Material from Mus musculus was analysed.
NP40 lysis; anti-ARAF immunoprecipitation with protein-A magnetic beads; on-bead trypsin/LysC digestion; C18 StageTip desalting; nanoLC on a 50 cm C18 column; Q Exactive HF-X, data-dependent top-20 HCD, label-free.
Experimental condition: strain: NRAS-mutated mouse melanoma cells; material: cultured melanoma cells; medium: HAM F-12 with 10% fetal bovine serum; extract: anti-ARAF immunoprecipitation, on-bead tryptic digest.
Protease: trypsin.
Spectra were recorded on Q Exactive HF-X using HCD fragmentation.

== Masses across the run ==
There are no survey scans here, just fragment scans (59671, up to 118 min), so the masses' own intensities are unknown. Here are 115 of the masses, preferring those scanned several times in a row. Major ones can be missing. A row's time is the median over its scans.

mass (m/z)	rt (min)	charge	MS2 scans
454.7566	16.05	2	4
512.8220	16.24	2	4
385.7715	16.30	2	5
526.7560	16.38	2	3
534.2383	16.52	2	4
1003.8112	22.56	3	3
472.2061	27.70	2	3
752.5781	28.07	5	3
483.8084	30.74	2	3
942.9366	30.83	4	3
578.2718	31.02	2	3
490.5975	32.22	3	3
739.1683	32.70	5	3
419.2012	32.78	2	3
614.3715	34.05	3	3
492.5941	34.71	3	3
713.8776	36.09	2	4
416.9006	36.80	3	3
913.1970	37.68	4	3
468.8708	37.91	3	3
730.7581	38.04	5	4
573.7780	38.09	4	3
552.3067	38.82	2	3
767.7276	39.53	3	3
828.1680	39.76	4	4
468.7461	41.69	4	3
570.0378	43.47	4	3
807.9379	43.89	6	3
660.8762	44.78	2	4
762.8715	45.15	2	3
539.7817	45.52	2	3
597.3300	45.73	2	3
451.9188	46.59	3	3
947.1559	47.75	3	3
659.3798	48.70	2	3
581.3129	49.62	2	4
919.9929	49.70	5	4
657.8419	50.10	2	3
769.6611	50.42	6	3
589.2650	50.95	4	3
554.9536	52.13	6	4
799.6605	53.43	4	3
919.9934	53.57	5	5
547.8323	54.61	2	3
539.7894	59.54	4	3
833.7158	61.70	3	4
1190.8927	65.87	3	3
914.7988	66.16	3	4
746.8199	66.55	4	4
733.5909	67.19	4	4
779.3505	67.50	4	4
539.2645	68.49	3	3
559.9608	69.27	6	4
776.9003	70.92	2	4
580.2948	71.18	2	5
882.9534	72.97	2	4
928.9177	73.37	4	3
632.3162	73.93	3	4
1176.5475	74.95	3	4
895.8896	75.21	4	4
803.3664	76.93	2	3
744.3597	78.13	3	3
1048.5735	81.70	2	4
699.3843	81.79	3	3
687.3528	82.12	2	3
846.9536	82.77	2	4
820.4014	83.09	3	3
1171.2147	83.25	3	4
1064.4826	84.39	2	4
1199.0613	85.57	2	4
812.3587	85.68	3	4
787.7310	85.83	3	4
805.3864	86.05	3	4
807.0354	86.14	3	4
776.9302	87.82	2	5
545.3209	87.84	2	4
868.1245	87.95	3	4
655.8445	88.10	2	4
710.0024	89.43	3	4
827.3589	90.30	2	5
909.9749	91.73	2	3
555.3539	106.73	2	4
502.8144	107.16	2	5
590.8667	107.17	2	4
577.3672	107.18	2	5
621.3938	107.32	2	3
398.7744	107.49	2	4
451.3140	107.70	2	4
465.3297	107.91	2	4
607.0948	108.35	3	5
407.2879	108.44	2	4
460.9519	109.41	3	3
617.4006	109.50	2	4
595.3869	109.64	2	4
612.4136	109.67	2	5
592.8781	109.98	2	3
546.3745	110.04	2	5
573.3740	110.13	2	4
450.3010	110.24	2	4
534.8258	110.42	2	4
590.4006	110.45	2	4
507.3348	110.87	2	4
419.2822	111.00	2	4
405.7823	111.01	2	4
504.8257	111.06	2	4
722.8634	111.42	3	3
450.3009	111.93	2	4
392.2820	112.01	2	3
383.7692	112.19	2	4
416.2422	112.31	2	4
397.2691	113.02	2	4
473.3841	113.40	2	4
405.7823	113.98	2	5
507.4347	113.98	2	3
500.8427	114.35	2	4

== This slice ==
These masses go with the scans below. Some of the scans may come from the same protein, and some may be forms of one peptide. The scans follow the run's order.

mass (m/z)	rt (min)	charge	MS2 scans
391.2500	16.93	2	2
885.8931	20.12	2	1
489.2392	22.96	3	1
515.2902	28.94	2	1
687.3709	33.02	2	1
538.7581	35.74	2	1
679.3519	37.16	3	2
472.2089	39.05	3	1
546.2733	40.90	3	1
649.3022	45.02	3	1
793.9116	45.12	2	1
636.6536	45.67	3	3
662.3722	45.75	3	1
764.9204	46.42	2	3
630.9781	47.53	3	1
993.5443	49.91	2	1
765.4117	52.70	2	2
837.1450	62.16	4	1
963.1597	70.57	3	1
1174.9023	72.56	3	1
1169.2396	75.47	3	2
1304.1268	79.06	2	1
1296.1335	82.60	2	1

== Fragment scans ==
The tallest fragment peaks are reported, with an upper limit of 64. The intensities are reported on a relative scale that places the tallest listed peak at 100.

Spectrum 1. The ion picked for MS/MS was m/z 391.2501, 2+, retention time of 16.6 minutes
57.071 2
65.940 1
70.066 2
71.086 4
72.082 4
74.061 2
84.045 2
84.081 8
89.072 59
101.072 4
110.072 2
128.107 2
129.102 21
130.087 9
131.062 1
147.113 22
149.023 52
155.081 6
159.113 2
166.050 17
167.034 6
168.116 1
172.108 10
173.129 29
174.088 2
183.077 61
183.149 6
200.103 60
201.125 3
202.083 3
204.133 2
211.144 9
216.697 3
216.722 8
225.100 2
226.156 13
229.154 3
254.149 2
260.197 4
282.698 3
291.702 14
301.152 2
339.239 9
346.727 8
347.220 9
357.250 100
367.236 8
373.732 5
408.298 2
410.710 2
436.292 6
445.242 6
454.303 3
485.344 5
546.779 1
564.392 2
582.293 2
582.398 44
Call: AQPKPLK
Probability: 0.98
Protein: FMR1-interacting protein NUFIP2 (Nufip2, Q5F2E7)
Explained peaks:
  147.113 y1
  260.197 y2
  357.250 y3
  485.344 y4
  582.398 y5
  291.702 y5(2+)
  200.103 b2
  129.102 y1-H2O
  130.087 y1-NH3
  339.239 y3-H2O
  347.220 y6-NH3(2+)
  183.077 b2-NH3
  172.108 a2
  183.149 internal-PL-CO
  211.144 internal-PL
  226.156 internal-PK
  436.292 internal-PKPL
  70.066 imm P
  84.045 imm Q-NH3
  84.081 imm K-NH3
  101.072 imm Q

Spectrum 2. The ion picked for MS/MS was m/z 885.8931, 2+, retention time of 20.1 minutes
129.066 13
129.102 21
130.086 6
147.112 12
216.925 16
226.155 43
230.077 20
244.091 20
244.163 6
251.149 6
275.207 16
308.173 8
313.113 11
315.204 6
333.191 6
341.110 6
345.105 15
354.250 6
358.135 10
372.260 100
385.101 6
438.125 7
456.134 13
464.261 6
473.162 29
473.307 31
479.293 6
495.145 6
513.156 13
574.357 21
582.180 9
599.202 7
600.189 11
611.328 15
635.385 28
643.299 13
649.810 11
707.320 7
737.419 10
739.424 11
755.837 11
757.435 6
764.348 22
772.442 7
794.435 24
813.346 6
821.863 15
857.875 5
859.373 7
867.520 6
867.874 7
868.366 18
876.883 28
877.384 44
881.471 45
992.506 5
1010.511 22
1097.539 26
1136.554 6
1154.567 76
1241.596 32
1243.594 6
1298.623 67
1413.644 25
Call: GADNDGSGSESGYTTPKK
Probability: 0.99
Protein: FMR1-interacting protein NUFIP2 (Nufip2, Q5F2E7)
Explained peaks:
  147.112 y1
  275.207 y2
  372.260 y3
  473.307 y4
  574.357 y5
  737.419 y6
  794.435 y7
  881.471 y8
  1010.511 y9
  1097.539 y10
  1154.567 y11
  1241.596 y12
  1298.623 y13
  649.810 y13(2+)
  1413.644 y14
  707.320 y14(2+)
  764.348 y15(2+)
  821.863 y16(2+)
  129.066 b2
  244.091 b3
  358.135 b4
  473.162 b5
  129.102 y1-H2O
  130.086 y1-NH3
  354.250 y3-H2O
  992.506 y9-H2O
  1136.554 y11-H2O
  755.837 y15-NH3(2+)
  813.346 y16-NH3(2+)
  341.110 b4-NH3
  456.134 b5-NH3
  513.156 b6-NH3
  599.202 b7-H2O
  600.189 b7-NH3
  876.883 precursor-H2O(2+)
  877.384 precursor-NH3(2+)
  226.155 internal-PK
  230.077 internal-DN
  345.105 internal-DND

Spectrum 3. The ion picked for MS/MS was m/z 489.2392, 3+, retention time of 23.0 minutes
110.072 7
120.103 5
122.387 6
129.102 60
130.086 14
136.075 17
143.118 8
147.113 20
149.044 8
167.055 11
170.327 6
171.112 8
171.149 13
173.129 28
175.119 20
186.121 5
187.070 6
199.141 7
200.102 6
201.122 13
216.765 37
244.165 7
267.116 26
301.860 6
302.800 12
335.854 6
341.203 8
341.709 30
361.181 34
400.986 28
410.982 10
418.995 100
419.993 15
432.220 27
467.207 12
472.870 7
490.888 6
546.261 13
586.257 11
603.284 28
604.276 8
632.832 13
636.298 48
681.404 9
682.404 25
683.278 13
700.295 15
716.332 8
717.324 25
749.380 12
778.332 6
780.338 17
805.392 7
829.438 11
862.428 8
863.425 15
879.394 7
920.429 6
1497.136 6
Call: KTGYGEINGNAGER
Probability: 0.99
Protein: FMR1-interacting protein NUFIP2 (Nufip2, Q5F2E7)
Explained peaks:
  175.119 y1
  361.181 y3
  432.220 y4
  546.261 y5
  603.284 y6
  717.324 y7
  636.298 b6
  749.380 b7
  863.425 b8
  586.257 y6-NH3
  700.295 y7-NH3
  136.075 imm Y

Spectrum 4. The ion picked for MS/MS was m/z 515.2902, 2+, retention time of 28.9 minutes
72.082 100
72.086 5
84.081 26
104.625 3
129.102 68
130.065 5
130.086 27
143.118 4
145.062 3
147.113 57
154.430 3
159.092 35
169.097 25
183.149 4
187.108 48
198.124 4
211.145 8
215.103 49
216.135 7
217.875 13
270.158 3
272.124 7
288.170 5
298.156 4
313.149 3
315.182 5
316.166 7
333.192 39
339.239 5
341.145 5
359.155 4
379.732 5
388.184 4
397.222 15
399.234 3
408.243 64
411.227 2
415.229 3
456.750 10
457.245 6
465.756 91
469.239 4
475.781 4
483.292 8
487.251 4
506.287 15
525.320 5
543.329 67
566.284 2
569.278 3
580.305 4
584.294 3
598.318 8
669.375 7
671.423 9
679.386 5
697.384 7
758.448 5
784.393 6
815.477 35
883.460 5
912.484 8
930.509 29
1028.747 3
Call: VDGSKPIWK
Probability: 0.99
Protein: FMR1-interacting protein NUFIP2 (Nufip2, Q5F2E7)
Explained peaks:
  147.113 y1
  333.192 y2
  543.329 y4
  671.423 y5
  379.732 y6(2+)
  815.477 y7
  408.243 y7(2+)
  930.509 y8
  465.756 y8(2+)
  215.103 b2
  272.124 b3
  359.155 b4
  487.251 b5
  697.384 b7
  883.460 b8
  129.102 y1-H2O
  130.086 y1-NH3
  315.182 y2-H2O
  316.166 y2-NH3
  525.320 y4-H2O
  399.234 y7-H2O(2+)
  456.750 y8-H2O(2+)
  457.245 y8-NH3(2+)
  341.145 b4-H2O
  469.239 b5-H2O
  187.108 a2
  506.287 precursor-H2O(2+)
  145.062 internal-GS
  183.149 internal-PI-CO
  198.124 internal-SK-H2O
  211.145 internal-PI
  216.135 internal-SK
  339.239 internal-KPI
  388.184 internal-DGSK
  397.222 internal-PIW
  72.082 imm V
  84.081 imm K-NH3
  159.092 imm W

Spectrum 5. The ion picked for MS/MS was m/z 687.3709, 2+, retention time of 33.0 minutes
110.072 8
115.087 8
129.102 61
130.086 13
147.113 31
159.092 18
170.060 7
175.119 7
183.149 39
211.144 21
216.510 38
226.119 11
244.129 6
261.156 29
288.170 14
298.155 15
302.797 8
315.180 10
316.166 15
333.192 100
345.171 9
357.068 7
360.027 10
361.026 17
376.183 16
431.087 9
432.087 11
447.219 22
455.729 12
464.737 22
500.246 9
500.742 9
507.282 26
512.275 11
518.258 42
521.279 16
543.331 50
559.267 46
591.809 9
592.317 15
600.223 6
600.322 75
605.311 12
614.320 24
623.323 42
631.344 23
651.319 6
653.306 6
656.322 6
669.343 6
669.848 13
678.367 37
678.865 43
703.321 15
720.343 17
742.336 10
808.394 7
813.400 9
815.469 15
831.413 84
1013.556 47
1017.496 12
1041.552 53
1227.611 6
Relative to scan 4, the neutral mass is about 344.16 Da heavier. Recurring here: scan 4's y1, y2, y4 and y7. Shifted by that mass: scan 4's b2 to 559.267 (b5 here), b4 to 703.321 (b7 here), b5 to 831.413 (b8 here), b7 to 1041.552 (b10 here).
Call: GMRVDGSKPIWK
Probability: 0.99
Protein: FMR1-interacting protein NUFIP2 (Nufip2, Q5F2E7)
Explained peaks:
  147.113 y1
  333.192 y2
  543.331 y4
  815.469 y7
  345.171 b3
  559.267 b5
  703.321 b7
  831.413 b8
  464.737 b9(2+)
  1041.552 b10
  521.279 b10(2+)
  614.320 b11(2+)
  129.102 y1-H2O
  130.086 y1-NH3
  315.180 y2-H2O
  316.166 y2-NH3
  813.400 b8-H2O
  455.729 b9-H2O(2+)
  512.275 b10-H2O(2+)
  605.311 b11-H2O(2+)
  1013.556 a10
  678.367 precursor-H2O(2+)
  678.865 precursor-NH3(2+)
  183.149 internal-PI-CO
  211.144 internal-PI
  159.092 imm W

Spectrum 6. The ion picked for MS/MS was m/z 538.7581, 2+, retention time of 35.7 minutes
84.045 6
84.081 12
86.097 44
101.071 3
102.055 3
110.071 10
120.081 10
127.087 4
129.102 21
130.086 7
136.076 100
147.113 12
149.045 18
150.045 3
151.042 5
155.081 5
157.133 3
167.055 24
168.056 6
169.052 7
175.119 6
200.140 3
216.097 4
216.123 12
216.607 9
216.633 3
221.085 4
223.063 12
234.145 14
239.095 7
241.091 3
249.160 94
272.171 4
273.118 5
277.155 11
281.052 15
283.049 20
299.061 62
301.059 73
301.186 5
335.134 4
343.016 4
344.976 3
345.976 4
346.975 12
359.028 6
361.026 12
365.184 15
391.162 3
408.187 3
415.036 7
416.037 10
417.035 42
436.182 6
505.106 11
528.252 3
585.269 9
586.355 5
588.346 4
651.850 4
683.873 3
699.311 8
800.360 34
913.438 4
Call: YITNGYMSK
Probability: 0.99
Protein: FMR1-interacting protein NUFIP2 (Nufip2, Q5F2E7)
Explained peaks:
  147.113 y1
  234.145 y2
  365.184 y3
  528.252 y4
  585.269 y5
  699.311 y6
  800.360 y7
  913.438 y8
  277.155 b2
  129.102 y1-H2O
  130.086 y1-NH3
  249.160 a2
  216.097 internal-TN
  273.118 internal-TNG
  335.134 internal-NGY
  436.182 internal-TNGY
  84.081 imm K-NH3
  86.097 imm L/I
  136.076 imm Y

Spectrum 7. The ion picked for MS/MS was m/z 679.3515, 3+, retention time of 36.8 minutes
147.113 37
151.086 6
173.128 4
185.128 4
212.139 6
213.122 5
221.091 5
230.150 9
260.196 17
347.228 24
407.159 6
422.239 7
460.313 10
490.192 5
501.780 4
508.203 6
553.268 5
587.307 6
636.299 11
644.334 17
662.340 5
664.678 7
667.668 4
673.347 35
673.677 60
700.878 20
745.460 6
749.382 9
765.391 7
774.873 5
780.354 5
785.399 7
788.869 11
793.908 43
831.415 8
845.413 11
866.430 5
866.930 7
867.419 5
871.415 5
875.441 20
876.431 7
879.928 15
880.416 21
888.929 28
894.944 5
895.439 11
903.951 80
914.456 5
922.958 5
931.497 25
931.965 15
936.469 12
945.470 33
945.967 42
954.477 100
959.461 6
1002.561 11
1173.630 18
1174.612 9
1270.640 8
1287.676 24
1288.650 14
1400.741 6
Relative to scan 3, this peptide measures about 570.34 Da heavier. Shared peaks include scan 3's b6 and b7. Moved by the same mass: scan 3's y1 to 745.460 (y6 here), y4 to 1002.561 (y9 here), y6 to 1173.630 (y11 here), y7 to 1287.676 (y12 here).
Call: KTGYGEINGNAGEREISLK
Probability: 0.99
Protein: FMR1-interacting protein NUFIP2 (Nufip2, Q5F2E7)
Explained peaks:
  147.113 y1
  260.196 y2
  347.228 y3
  460.313 y4
  745.460 y6
  1002.561 y9
  501.780 y9(2+)
  1173.630 y11
  587.307 y11(2+)
  1287.676 y12
  644.334 y12(2+)
  1400.741 y13
  700.878 y13(2+)
  765.391 y14(2+)
  793.908 y15(2+)
  875.441 y16(2+)
  903.951 y17(2+)
  954.477 y18(2+)
  230.150 b2
  636.299 b6
  749.382 b7
  553.268 b11(2+)
  788.869 b15(2+)
  845.413 b16(2+)
  888.929 b17(2+)
  945.470 b18(2+)
  1270.640 y12-NH3
  785.399 y15-NH3(2+)
  866.430 y16-H2O(2+)
  866.930 y16-NH3(2+)
  894.944 y17-H2O(2+)
  895.439 y17-NH3(2+)
  945.967 y18-NH3(2+)
  212.139 b2-H2O
  213.122 b2-NH3
  780.354 b15-NH3(2+)
  879.928 b17-H2O(2+)
  880.416 b17-NH3(2+)
  936.469 b18-H2O(2+)
  673.347 precursor-H2O(3+)
  673.677 precursor-NH3(3+)
  221.091 internal-GY
  407.159 internal-GYGE

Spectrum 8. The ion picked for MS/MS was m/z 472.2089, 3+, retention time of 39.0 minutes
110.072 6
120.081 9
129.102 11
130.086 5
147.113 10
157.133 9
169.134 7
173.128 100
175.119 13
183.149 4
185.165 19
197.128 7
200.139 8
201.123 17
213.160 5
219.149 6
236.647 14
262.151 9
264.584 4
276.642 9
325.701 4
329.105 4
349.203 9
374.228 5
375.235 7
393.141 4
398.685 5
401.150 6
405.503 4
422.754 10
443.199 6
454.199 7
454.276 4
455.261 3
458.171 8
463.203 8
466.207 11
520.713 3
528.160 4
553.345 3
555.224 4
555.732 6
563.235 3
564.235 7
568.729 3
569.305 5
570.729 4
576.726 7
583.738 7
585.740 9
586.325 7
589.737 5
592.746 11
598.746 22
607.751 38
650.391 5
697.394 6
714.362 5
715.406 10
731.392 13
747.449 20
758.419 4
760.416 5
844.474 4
Call: SLSSDEATNPISR with a calcium ion in place of two protons (+37.947 Da) (unlocalised)
Probability: 0.90
Protein: FMR1-interacting protein NUFIP2 (Nufip2, Q5F2E7)
Explained peaks:
  175.119 y1
  262.151 y2
  375.235 y3
  236.647 y4(2+)
  586.325 y5
  758.419 y7
  520.713 y9(2+)
  564.235 y10(2+)
  607.751 y11(2+)
  405.503 y11(3+)
  443.199 y12(3+)
  201.123 b2
  528.160 b5
  454.276 y4-H2O
  455.261 y4-NH3
  569.305 y5-NH3
  555.224 y10-H2O(2+)
  598.746 y11-H2O(2+)
  173.128 a2
  466.207 precursor-H2O(3+)

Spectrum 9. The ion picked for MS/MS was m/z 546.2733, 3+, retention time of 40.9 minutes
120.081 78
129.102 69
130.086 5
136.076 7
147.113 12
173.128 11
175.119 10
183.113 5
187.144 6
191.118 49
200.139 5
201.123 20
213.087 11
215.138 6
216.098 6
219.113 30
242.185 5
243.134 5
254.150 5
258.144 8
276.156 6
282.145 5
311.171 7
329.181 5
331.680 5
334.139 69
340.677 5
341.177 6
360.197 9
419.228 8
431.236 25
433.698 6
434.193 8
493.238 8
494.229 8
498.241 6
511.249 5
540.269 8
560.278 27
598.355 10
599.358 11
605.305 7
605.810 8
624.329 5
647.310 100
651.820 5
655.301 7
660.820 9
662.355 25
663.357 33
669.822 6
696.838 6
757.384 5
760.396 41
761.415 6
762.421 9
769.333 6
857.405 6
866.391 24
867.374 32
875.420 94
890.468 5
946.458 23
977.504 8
Call: QGLETLKPDYSEQ(deam)K
Probability: 0.90
Protein: FMR1-interacting protein NUFIP2 (Nufip2, Q5F2E7)
Explained peaks:
  147.113 y1
  276.156 y2
  655.301 y5
  867.374 y7
  434.193 y7(2+)
  498.241 y8(2+)
  605.305 y10(2+)
  669.822 y11(2+)
  129.102 y1-H2O
  130.086 y1-NH3
  258.144 y2-H2O
  660.820 y11-H2O(2+)
  282.145 b3-NH3
  511.249 b5-H2O
  624.329 b6-H2O
  540.269 precursor-H2O(3+)
  136.076 imm Y
  605.810 y10(2+) iso1

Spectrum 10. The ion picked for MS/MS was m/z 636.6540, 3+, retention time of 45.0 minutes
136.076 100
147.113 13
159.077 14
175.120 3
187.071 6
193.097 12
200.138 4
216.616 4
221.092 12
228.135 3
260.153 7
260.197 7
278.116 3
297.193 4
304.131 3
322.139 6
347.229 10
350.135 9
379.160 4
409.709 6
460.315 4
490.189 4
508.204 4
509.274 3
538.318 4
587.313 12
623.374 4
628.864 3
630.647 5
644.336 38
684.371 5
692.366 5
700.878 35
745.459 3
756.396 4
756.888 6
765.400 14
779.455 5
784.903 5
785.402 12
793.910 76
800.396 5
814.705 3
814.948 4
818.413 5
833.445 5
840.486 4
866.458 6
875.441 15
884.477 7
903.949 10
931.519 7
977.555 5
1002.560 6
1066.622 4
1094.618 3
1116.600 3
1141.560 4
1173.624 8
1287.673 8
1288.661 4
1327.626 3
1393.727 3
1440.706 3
Against scan 7, the neutral mass is about 128.09 Da lighter. Shared peaks include scan 7's y11(2+), y12, y12(2+), y13(2+), y14(2+), y15(2+), y16(2+) and y17(2+). Shifted by that mass: that scan's b6 to 508.204 (b5 here).
Call: TGYGEINGNAGEREISLK
Probability: 0.99
Protein: FMR1-interacting protein NUFIP2 (Nufip2, Q5F2E7)
Explained peaks:
  147.113 y1
  260.197 y2
  347.229 y3
  460.315 y4
  745.459 y6
  931.519 y8
  1002.560 y9
  1116.600 y10
  1173.624 y11
  587.313 y11(2+)
  1287.673 y12
  644.336 y12(2+)
  700.878 y13(2+)
  765.400 y14(2+)
  793.910 y15(2+)
  875.441 y16(2+)
  903.949 y17(2+)
  159.077 b2
  322.139 b3
  379.160 b4
  508.204 b5
  692.366 y13-NH3(2+)
  756.396 y14-H2O(2+)
  756.888 y14-NH3(2+)
  784.903 y15-H2O(2+)
  785.402 y15-NH3(2+)
  304.131 b3-H2O
  490.189 b5-H2O
  630.647 precursor-H2O(3+)
  187.071 internal-GE
  193.097 internal-GY-CO
  200.138 internal-IN-CO
  221.092 internal-GY
  228.135 internal-IN
  350.135 internal-YGE
  136.076 imm Y

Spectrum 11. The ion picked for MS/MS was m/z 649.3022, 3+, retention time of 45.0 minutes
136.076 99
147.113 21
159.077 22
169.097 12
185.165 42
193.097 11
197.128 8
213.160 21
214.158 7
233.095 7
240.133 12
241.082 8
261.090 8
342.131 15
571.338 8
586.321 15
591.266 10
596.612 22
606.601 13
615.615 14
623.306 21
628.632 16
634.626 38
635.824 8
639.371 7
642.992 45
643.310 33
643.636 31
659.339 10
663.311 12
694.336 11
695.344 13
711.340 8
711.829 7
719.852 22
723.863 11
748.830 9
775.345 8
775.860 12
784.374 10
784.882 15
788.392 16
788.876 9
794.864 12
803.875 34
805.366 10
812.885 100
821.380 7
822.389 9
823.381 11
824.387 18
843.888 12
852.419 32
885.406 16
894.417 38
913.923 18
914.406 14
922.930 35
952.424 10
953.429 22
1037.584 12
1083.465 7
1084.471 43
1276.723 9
Call: TGYGEINGNAGEREISLK with a calcium ion in place of two protons (+37.947 Da); the site is not settled
Probability: 0.40
Protein: FMR1-interacting protein NUFIP2 (Nufip2, Q5F2E7), if the peptide is right
Explained peaks:
  147.113 y1
  663.311 y12(2+)
  719.852 y13(2+)
  784.374 y14(2+)
  812.885 y15(2+)
  894.417 y16(2+)
  596.612 y16(3+)
  922.930 y17(2+)
  159.077 b2
  711.340 y13-NH3(2+)
  775.860 y14-NH3(2+)
  803.875 y15-H2O(2+)
  885.406 y16-H2O(2+)
  913.923 y17-H2O(2+)
  914.406 y17-NH3(2+)
  136.076 imm Y
  784.882 y14(2+) iso1

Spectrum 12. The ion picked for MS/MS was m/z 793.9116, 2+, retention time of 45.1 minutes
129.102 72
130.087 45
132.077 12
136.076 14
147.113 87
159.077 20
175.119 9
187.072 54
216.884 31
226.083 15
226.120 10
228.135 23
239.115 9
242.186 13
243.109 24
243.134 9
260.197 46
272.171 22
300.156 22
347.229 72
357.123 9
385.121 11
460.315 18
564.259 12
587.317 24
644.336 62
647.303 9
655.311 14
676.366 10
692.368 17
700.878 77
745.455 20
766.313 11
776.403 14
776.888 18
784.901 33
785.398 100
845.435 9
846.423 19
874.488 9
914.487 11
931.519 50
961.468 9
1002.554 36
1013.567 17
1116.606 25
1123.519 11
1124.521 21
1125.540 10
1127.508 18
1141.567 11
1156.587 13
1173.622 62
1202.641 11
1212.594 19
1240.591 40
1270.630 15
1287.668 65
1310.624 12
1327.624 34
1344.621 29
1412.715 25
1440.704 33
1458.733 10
Compared with scan 10, the neutral mass is about 321.13 Da lighter. The peaks in common include scan 10's y8, y9, y10, y11, y11(2+), y12, y12(2+) and y13(2+). Moved by the same mass: that scan's b5 to 187.072 (b2 here).
Call: GEINGNAGEREISLK
Probability: 0.99
Protein: FMR1-interacting protein NUFIP2 (Nufip2, Q5F2E7)
Explained peaks:
  147.113 y1
  260.197 y2
  347.229 y3
  460.315 y4
  745.455 y6
  931.519 y8
  1002.554 y9
  1116.606 y10
  1173.622 y11
  587.317 y11(2+)
  1287.668 y12
  644.336 y12(2+)
  700.878 y13(2+)
  187.072 b2
  300.156 b3
  1127.508 b11
  564.259 b11(2+)
  1240.591 b12
  1327.624 b13
  1440.704 b14
  129.102 y1-H2O
  130.087 y1-NH3
  242.186 y2-H2O
  914.487 y8-NH3
  1156.587 y11-NH3
  1270.630 y12-NH3
  692.368 y13-NH3(2+)
  655.311 b13-H2O(2+)
  159.077 a2
  1212.594 a12
  1412.715 a14
  784.901 precursor-H2O(2+)
  785.398 precursor-NH3(2+)
  228.135 internal-IN
  243.109 internal-GNA
  243.134 internal-EI

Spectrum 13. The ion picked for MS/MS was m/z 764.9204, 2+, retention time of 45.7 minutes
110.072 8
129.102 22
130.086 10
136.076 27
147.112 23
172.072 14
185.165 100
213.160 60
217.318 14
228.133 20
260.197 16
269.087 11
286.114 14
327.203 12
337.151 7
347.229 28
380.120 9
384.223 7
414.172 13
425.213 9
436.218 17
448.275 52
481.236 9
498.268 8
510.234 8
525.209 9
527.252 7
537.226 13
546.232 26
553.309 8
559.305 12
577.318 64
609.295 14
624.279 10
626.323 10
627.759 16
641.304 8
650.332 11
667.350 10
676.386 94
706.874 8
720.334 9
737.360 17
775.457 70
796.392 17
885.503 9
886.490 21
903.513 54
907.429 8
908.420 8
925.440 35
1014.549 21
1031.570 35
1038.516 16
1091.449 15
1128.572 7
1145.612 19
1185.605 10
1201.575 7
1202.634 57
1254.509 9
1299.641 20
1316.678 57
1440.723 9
Call: VLNGNQQVVETSLK
Probability: 0.99
Protein: FMR1-interacting protein NUFIP2 (Nufip2, Q5F2E7)
Explained peaks:
  147.112 y1
  260.197 y2
  347.229 y3
  448.275 y4
  577.318 y5
  676.386 y6
  775.457 y7
  903.513 y8
  1031.570 y9
  1145.612 y10
  1202.634 y11
  1316.678 y12
  213.160 b2
  327.203 b3
  384.223 b4
  498.268 b5
  626.323 b6
  129.102 y1-H2O
  130.086 y1-NH3
  559.305 y5-H2O
  885.503 y8-H2O
  886.490 y8-NH3
  1014.549 y9-NH3
  1185.605 y11-NH3
  1299.641 y12-NH3
  650.332 y12-NH3(2+)
  706.874 y13-NH3(2+)
  481.236 b5-NH3
  609.295 b6-NH3
  737.360 b7-NH3
  185.165 a2
  172.072 internal-NG
  228.133 internal-LN
  286.114 internal-NGN
  414.172 internal-NGNQ
Another precursor seems to contribute: EDHGRGYFEYIEENKYSR, charge 3, m/z 764.68; its peaks: y3 425.213, y4 553.309, y5 667.350, y6 796.392, y7 925.440, y8 1038.516, b9 1091.449, y9 1201.575, b10 1254.509

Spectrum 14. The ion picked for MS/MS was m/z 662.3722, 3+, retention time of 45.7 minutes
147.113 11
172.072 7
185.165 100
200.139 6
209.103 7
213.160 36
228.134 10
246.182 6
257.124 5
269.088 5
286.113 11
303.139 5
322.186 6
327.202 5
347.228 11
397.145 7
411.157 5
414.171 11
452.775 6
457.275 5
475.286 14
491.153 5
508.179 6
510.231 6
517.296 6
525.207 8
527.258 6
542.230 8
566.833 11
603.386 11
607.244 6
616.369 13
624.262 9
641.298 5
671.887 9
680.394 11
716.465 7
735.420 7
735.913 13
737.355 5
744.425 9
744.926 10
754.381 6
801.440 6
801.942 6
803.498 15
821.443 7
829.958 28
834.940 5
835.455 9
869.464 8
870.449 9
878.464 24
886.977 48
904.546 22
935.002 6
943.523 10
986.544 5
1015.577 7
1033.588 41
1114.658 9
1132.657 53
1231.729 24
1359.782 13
Against scan 13, the neutral mass is about 456.27 Da heavier. The peaks in common include that scan's b2, b3 and y1. Shifted by that mass: that scan's y2 to 716.465 (y6 here), y3 to 803.498 (y7 here), y4 to 904.546 (y8 here), y5 to 1033.588 (y9 here), y6 to 1132.657 (y10 here).
Call: VLNGNQQVVETSLKQTVK
Probability: 0.99
Protein: FMR1-interacting protein NUFIP2 (Nufip2, Q5F2E7)
Explained peaks:
  147.113 y1
  246.182 y2
  347.228 y3
  475.286 y4
  603.386 y5
  716.465 y6
  803.498 y7
  904.546 y8
  452.775 y8(2+)
  1033.588 y9
  517.296 y9(2+)
  1132.657 y10
  566.833 y10(2+)
  1231.729 y11
  616.369 y11(2+)
  1359.782 y12
  680.394 y12(2+)
  744.425 y13(2+)
  801.440 y14(2+)
  829.958 y15(2+)
  886.977 y16(2+)
  943.523 y17(2+)
  213.160 b2
  327.202 b3
  754.381 b7
  457.275 y4-H2O
  1015.577 y9-H2O
  671.887 y12-NH3(2+)
  735.420 y13-H2O(2+)
  735.913 y13-NH3(2+)
  821.443 y15-NH3(2+)
  878.464 y16-NH3(2+)
  935.002 y17-NH3(2+)
  737.355 b7-NH3
  185.165 a2
  172.072 internal-NG
  200.139 internal-LN-CO
  228.134 internal-LN
  257.124 internal-QQ
  286.113 internal-NGN
  414.171 internal-NGNQ
  744.926 y13(2+) iso1
  801.942 y14(2+) iso1

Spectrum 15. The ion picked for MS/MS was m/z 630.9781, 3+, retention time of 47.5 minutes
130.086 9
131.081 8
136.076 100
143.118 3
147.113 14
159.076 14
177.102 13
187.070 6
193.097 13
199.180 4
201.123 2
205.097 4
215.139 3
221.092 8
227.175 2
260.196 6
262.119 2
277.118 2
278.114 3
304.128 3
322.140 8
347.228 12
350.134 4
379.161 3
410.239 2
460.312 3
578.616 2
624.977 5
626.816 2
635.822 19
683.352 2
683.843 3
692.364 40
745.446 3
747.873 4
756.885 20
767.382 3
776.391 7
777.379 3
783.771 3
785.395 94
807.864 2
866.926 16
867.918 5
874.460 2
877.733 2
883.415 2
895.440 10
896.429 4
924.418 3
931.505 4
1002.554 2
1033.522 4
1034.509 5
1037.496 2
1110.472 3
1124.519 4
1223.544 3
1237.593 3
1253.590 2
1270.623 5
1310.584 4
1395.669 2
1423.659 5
Call: TGYGEIN(-nh3)GNAGEREISLK
Probability: 0.35
Other candidates: TGYGEINGN(-nh3)AGEREISLK - 0.35
The peaks do not settle the modification site.
Protein: FMR1-interacting protein NUFIP2 (Nufip2, Q5F2E7), if the peptide is right
Explained peaks (top candidate):
  147.113 y1
  260.196 y2
  347.228 y3
  460.312 y4
  1002.554 y9
  635.822 y12(2+)
  692.364 y13(2+)
  756.885 y14(2+)
  785.395 y15(2+)
  866.926 y16(2+)
  895.440 y17(2+)
  159.076 b2
  322.140 b3
  379.161 b4
  130.086 y1-NH3
  626.816 y12-H2O(2+)
  683.352 y13-H2O(2+)
  747.873 y14-H2O(2+)
  776.391 y15-H2O(2+)
  304.128 b3-H2O
  131.081 a2
  624.977 precursor-H2O(3+)
  187.070 internal-GE
  193.097 internal-GY-CO
  201.123 internal-IS
  221.092 internal-GY
  278.114 internal-GYG
  350.134 internal-YGE
  136.076 imm Y

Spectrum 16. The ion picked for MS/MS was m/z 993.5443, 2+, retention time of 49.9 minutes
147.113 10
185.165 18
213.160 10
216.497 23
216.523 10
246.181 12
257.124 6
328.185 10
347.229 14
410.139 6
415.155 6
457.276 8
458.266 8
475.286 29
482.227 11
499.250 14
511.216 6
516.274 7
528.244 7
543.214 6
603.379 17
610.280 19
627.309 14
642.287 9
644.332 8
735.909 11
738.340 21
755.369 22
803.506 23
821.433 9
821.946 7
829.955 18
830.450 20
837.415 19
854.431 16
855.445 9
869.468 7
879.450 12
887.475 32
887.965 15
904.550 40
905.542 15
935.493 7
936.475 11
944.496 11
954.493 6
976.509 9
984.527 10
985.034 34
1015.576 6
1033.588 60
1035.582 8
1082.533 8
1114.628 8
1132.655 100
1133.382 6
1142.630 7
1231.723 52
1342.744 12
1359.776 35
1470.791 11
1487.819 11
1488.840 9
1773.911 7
Relative to scan 14, the neutral mass is about 0.98 Da heavier. Recurring here: scan 14's y5, y7, y8, y9, y10, y11, y12 and y15(2+). Shifted by that mass, divided by the ion's charge: scan 14's b3 to 328.185, b7 to 755.369, y16(2+) to 887.475.
Call: VLN(deam)GNQQVVETSLKQTVK
Probability: 0.99
Protein: FMR1-interacting protein NUFIP2 (Nufip2, Q5F2E7)
Explained peaks:
  147.113 y1
  246.181 y2
  347.229 y3
  475.286 y4
  603.379 y5
  803.506 y7
  904.550 y8
  1033.588 y9
  1132.655 y10
  1231.723 y11
  1359.776 y12
  1487.819 y13
  829.955 y15(2+)
  1773.911 y16
  887.475 y16(2+)
  213.160 b2
  328.185 b3
  499.250 b5
  627.309 b6
  755.369 b7
  854.431 b8
  1082.533 b10
  457.276 y4-H2O
  458.266 y4-NH3
  1015.576 y9-H2O
  1114.628 y10-H2O
  1342.744 y12-NH3
  1470.791 y13-NH3
  735.909 y13-NH3(2+)
  821.433 y15-NH3(2+)
  482.227 b5-NH3
  610.280 b6-NH3
  738.340 b7-NH3
  837.415 b8-NH3
  935.493 b9-H2O
  936.475 b9-NH3
  185.165 a2
  984.527 precursor-H2O(2+)
  985.034 precursor-NH3(2+)
  257.124 internal-QQ
  415.155 internal-N(deam)GNQ
  830.450 y15(2+) iso1

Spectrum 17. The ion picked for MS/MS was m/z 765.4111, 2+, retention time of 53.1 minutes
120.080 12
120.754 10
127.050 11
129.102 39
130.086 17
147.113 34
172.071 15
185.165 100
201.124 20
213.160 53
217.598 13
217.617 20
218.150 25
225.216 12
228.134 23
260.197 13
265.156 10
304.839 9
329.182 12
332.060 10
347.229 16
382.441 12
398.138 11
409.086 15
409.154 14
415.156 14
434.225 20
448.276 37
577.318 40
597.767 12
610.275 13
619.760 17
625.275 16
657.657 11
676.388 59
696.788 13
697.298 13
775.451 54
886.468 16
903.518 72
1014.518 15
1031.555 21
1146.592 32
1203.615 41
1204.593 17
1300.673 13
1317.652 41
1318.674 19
Against scan 13, this peptide measures about 0.98 Da heavier. Recurring here: that scan's y2, y3, y4, y5, y6, y7, y8 and y9. Moved by the same mass: that scan's y10 to 1146.592, y11 to 1203.615, y12 to 1317.652.
Call: VLNGN(deam)QQVVETSLK
Probability: 0.90
Protein: FMR1-interacting protein NUFIP2 (Nufip2, Q5F2E7)
Explained peaks:
  147.113 y1
  260.197 y2
  347.229 y3
  448.276 y4
  577.318 y5
  676.388 y6
  775.451 y7
  903.518 y8
  1031.555 y9
  1146.592 y10
  1203.615 y11
  1317.652 y12
  213.160 b2
  129.102 y1-H2O
  130.086 y1-NH3
  610.275 b6-NH3
  185.165 a2
  172.071 internal-NG
  201.124 internal-SL
  228.134 internal-LN
  415.156 internal-NGN(deam)Q

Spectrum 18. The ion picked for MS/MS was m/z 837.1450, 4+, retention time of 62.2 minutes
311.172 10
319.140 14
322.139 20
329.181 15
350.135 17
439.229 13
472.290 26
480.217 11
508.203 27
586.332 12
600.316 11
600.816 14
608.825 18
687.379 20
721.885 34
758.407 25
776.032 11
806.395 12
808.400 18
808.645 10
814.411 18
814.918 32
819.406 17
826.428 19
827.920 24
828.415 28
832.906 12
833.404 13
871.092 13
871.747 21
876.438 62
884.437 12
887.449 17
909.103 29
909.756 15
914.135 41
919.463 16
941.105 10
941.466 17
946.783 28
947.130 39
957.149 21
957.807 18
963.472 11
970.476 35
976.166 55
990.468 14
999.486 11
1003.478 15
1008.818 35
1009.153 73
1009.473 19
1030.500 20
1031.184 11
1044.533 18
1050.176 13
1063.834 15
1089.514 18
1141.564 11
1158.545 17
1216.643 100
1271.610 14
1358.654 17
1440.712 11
Call: TGYGEINGNAGEREISLKSLS(ph)SDEATNPISR
Probability: 0.75
Other candidates: TGYGEINGNAGEREISLKS(ph)LSSDEATNPISR - 0.05
The peaks do not settle the modification site.
Protein: FMR1-interacting protein NUFIP2 (Nufip2, Q5F2E7), if the peptide is right
Explained peaks (top candidate):
  472.290 y4
  586.332 y5
  687.379 y6
  758.407 y7
  887.449 y8
  1089.514 y10
  871.092 y24(3+)
  909.103 y25(3+)
  946.783 y26(3+)
  1008.818 y28(3+)
  322.139 b3
  508.203 b5
  1158.545 y11-H3PO4
  1271.610 y12-H3PO4
  1358.654 y13-H3PO4
  350.135 internal-YGE
  1009.153 y28(3+) iso1

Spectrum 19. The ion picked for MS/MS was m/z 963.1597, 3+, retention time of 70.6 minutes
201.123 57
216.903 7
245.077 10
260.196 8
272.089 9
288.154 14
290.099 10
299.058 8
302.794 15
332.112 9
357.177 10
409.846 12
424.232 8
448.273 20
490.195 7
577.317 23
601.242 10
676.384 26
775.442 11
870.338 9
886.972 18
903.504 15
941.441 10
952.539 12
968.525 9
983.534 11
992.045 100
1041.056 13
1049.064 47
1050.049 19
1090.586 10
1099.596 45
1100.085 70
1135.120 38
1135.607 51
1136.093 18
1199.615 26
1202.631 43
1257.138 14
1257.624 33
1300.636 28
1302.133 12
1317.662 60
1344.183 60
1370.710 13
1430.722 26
Compared with scan 17, the neutral mass is about 1357.65 Da heavier. Shared peaks include that scan's y2, y4, y5, y6, y7, y8 and y12.
Call: SLSSDEATNPISRVLN(deam)GNQQVVETSLK
Probability: 0.99
Protein: FMR1-interacting protein NUFIP2 (Nufip2, Q5F2E7)
Explained peaks:
  260.196 y2
  448.273 y4
  577.317 y5
  676.384 y6
  775.442 y7
  903.504 y8
  1202.631 y11
  1317.662 y12
  1430.722 y13
  886.972 y16(2+)
  992.045 y18(2+)
  1049.064 y19(2+)
  1099.596 y20(2+)
  1135.120 y21(2+)
  1199.615 y22(2+)
  1257.138 y23(2+)
  1300.636 y24(2+)
  1344.183 y25(2+)
  201.123 b2
  288.154 b3
  983.534 y18-NH3(2+)
  1090.586 y20-H2O(2+)
  357.177 b4-H2O
  601.242 b6-H2O
  245.077 internal-DE
  290.099 internal-SSD

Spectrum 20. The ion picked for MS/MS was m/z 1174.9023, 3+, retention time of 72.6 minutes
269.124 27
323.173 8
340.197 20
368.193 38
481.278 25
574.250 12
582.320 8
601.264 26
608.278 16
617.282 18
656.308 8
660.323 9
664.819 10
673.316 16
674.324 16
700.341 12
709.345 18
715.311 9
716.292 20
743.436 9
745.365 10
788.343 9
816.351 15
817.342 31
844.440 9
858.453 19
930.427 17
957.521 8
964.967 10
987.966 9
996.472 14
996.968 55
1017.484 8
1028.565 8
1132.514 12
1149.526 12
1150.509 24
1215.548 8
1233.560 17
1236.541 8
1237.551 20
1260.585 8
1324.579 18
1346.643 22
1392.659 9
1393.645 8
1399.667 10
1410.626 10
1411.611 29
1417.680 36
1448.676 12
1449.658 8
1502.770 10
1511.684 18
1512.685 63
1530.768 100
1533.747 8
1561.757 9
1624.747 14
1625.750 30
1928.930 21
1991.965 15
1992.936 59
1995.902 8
Call: SGETQAVDKTDTIAIPNGVITSSSGYITN(deam)GYM(ox)SK
Probability: 0.98
Protein: FMR1-interacting protein NUFIP2 (Nufip2, Q5F2E7)
Explained peaks:
  601.264 y5
  716.292 y6
  817.342 y7
  930.427 y8
  1150.509 y10
  1237.551 y11
  1324.579 y12
  1411.611 y13
  1625.750 y15
  1992.936 y19
  996.968 y19(2+)
  574.250 b6
  673.316 b7
  788.343 b8
  1017.484 b10
  1132.514 b11
  1233.560 b12
  617.282 b12(2+)
  1346.643 b13
  1417.680 b14
  709.345 b14(2+)
  1530.768 b15
  1928.930 y19-CH4SO
  964.967 y19-CH4SO(2+)
  987.966 y19-H2O(2+)
  1215.548 b12-H2O
  608.278 b12-H2O(2+)
  664.819 b13-H2O(2+)
  1399.667 b14-H2O
  700.341 b14-H2O(2+)
  1502.770 a15
  269.124 internal-PNG
  368.193 internal-PNGV
  481.278 internal-PNGVI

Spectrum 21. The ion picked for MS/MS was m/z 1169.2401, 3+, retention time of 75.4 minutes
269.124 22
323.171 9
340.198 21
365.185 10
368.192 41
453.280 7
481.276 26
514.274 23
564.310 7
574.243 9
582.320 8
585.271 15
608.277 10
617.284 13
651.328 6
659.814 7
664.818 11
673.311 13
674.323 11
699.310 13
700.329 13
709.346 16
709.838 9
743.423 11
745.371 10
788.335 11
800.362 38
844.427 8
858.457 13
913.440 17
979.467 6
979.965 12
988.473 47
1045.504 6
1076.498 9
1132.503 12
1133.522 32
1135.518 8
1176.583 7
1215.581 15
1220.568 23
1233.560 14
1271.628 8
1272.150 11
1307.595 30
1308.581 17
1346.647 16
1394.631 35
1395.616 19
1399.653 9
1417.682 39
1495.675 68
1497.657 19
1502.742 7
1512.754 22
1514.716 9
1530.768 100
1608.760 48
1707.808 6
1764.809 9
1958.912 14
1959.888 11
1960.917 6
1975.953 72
Compared with scan 6, the neutral mass is about 2429.20 Da heavier. Recurring here: scan 6's y3, y5, y6, y7 and y8.
Call: SGETQAVDKTDTIAIPNGVITSSSGYITNGYMSK
Probability: 0.99
Protein: FMR1-interacting protein NUFIP2 (Nufip2, Q5F2E7)
Explained peaks:
  365.185 y3
  585.271 y5
  699.310 y6
  800.362 y7
  913.440 y8
  1076.498 y9
  1133.522 y10
  1220.568 y11
  1307.595 y12
  1394.631 y13
  1495.675 y14
  1608.760 y15
  1707.808 y16
  1975.953 y19
  988.473 y19(2+)
  574.243 b6
  673.311 b7
  788.335 b8
  1132.503 b11
  1233.560 b12
  617.284 b12(2+)
  1346.647 b13
  1417.682 b14
  709.346 b14(2+)
  1530.768 b15
  1958.912 y19-NH3
  979.467 y19-H2O(2+)
  979.965 y19-NH3(2+)
  608.277 b12-H2O(2+)
  664.818 b13-H2O(2+)
  1399.653 b14-H2O
  700.329 b14-H2O(2+)
  1512.754 b15-H2O
  269.124 internal-PNG
  368.192 internal-PNGV
  481.276 internal-PNGVI

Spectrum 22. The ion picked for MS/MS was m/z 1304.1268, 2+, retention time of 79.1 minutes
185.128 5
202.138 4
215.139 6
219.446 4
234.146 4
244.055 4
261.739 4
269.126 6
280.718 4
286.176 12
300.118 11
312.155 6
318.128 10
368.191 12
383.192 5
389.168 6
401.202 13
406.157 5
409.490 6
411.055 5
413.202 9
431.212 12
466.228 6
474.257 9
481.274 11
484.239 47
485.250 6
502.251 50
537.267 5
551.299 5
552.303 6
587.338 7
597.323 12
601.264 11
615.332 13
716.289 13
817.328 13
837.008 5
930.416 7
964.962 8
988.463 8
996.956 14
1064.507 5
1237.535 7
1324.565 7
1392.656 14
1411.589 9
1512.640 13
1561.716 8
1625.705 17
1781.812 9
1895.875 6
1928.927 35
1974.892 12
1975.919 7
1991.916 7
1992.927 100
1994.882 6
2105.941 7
Against scan 20, this peptide measures about 915.45 Da lighter. Recurring here: scan 20's y6, y7, y8, y11, y12, y13, y19 and y19(2+). Shifted by that mass: that scan's b15 to 615.332 (b6 here).
Call: TDTIAIPNGVITSSSGYITN(deam)GYM(ox)SK
Probability: 0.99
Protein: FMR1-interacting protein NUFIP2 (Nufip2, Q5F2E7)
Explained peaks:
  234.146 y2
  601.264 y5
  716.289 y6
  817.328 y7
  930.416 y8
  1237.535 y11
  1324.565 y12
  1411.589 y13
  1512.640 y14
  1625.705 y15
  1781.812 y17
  1895.875 y18
  1992.927 y19
  996.956 y19(2+)
  318.128 b3
  431.212 b4
  502.251 b5
  615.332 b6
  537.267 y5-CH4SO
  1974.892 y19-H2O
  1975.919 y19-NH3
  964.962 y19-CH4SO(2+)
  988.463 y19-NH3(2+)
  300.118 b3-H2O
  413.202 b4-H2O
  484.239 b5-H2O
  597.323 b6-H2O
  474.257 a5
  587.338 a6
  185.128 internal-IA
  215.139 internal-TI
  286.176 internal-TIA
  368.191 internal-PNGV
  401.202 internal-DTIA
  481.274 internal-PNGVI

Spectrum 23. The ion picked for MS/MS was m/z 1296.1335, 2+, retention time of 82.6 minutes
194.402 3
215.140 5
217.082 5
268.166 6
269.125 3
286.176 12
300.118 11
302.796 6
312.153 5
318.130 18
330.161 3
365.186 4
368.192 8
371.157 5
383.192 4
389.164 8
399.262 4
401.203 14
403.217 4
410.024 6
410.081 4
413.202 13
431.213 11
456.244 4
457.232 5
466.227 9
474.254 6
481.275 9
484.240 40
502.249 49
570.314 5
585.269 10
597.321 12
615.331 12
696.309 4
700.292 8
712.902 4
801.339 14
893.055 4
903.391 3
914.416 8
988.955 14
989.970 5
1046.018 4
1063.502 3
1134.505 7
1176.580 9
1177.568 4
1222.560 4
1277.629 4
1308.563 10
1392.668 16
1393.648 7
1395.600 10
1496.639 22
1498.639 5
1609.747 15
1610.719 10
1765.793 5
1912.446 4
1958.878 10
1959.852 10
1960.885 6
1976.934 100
Relative to scan 22, the neutral mass is about 15.99 Da lighter. Shared peaks include that scan's b3, b4, b5 and b6. Shifted by that mass: that scan's y5 to 585.269, y6 to 700.292, y7 to 801.339, y8 to 914.416, y12 to 1308.563.
Call: TDTIAIPNGVITSSSGYITN(deam)GYMSK
Probability: 0.99
Protein: FMR1-interacting protein NUFIP2 (Nufip2, Q5F2E7)
Explained peaks:
  365.186 y3
  585.269 y5
  700.292 y6
  801.339 y7
  914.416 y8
  1134.505 y10
  1308.563 y12
  1395.600 y13
  1496.639 y14
  1609.747 y15
  1765.793 y17
  1976.934 y19
  988.955 y19(2+)
  217.082 b2
  318.130 b3
  431.213 b4
  502.249 b5
  615.331 b6
  1958.878 y19-H2O
  1959.852 y19-NH3
  300.118 b3-H2O
  413.202 b4-H2O
  484.240 b5-H2O
  597.321 b6-H2O
  403.217 a4
  474.254 a5
  215.140 internal-TI
  268.166 internal-TIA-H2O
  269.125 internal-PNG
  286.176 internal-TIA
  312.153 internal-DTI-H2O
  330.161 internal-DTI
  368.192 internal-PNGV
  401.203 internal-DTIA
  481.275 internal-PNGVI

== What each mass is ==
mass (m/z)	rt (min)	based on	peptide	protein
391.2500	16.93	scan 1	AQPKPLK	Nufip2
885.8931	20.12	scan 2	GADNDGSGSESGYTTPKK	Nufip2
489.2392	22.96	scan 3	KTGYGEINGNAGER	Nufip2
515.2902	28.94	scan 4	VDGSKPIWK	Nufip2
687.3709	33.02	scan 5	GMRVDGSKPIWK	Nufip2
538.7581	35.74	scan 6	YITNGYMSK	Nufip2
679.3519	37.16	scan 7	KTGYGEINGNAGEREISLK	Nufip2
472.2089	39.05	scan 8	SLSSDEATNPISR, carrying a calcium ion in place of two protons (+37.947 Da) at an undetermined site	Nufip2
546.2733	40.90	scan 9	QGLETLKPDYSEQ(deam)K	Nufip2
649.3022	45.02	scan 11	TGYGEINGNAGEREISLK and a calcium ion in place of two protons (+37.947 Da), position not fixed by the fragments (only a guess)	Nufip2, if the peptide is right
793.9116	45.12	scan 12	GEINGNAGEREISLK	Nufip2
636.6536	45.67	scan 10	TGYGEINGNAGEREISLK	Nufip2
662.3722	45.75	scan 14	VLNGNQQVVETSLKQTVK	Nufip2
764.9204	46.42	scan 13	VLNGNQQVVETSLK	Nufip2
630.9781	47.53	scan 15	TGYGEIN(-nh3)GNAGEREISLK (only a guess)	Nufip2, if the peptide is right
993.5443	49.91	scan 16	VLN(deam)GNQQVVETSLKQTVK	Nufip2
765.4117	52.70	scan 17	VLNGN(deam)QQVVETSLK	Nufip2
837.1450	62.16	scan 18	TGYGEINGNAGEREISLKSLS(ph)SDEATNPISR (uncertain)	Nufip2, if the peptide is right
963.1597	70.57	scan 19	SLSSDEATNPISRVLN(deam)GNQQVVETSLK	Nufip2
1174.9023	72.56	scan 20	SGETQAVDKTDTIAIPNGVITSSSGYITN(deam)GYM(ox)SK	Nufip2
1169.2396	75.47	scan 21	SGETQAVDKTDTIAIPNGVITSSSGYITNGYMSK	Nufip2
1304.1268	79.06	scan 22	TDTIAIPNGVITSSSGYITN(deam)GYM(ox)SK	Nufip2
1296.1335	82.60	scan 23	TDTIAIPNGVITSSSGYITN(deam)GYMSK	Nufip2

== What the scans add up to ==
- Scans 1, 2, 3, 4, 5, 6, 7, 8, 9, 10, 12, 13, 14, 16, 17, 19, 20, 21, 22 and 23: 16 peptides of FMR1-interacting protein NUFIP2 (Nufip2, Q5F2E7). These scans cover residues 69-75, 92-141, 173-224 and 256-281 of its 692 residues. Scans 11, 15 and 18 may belong here too.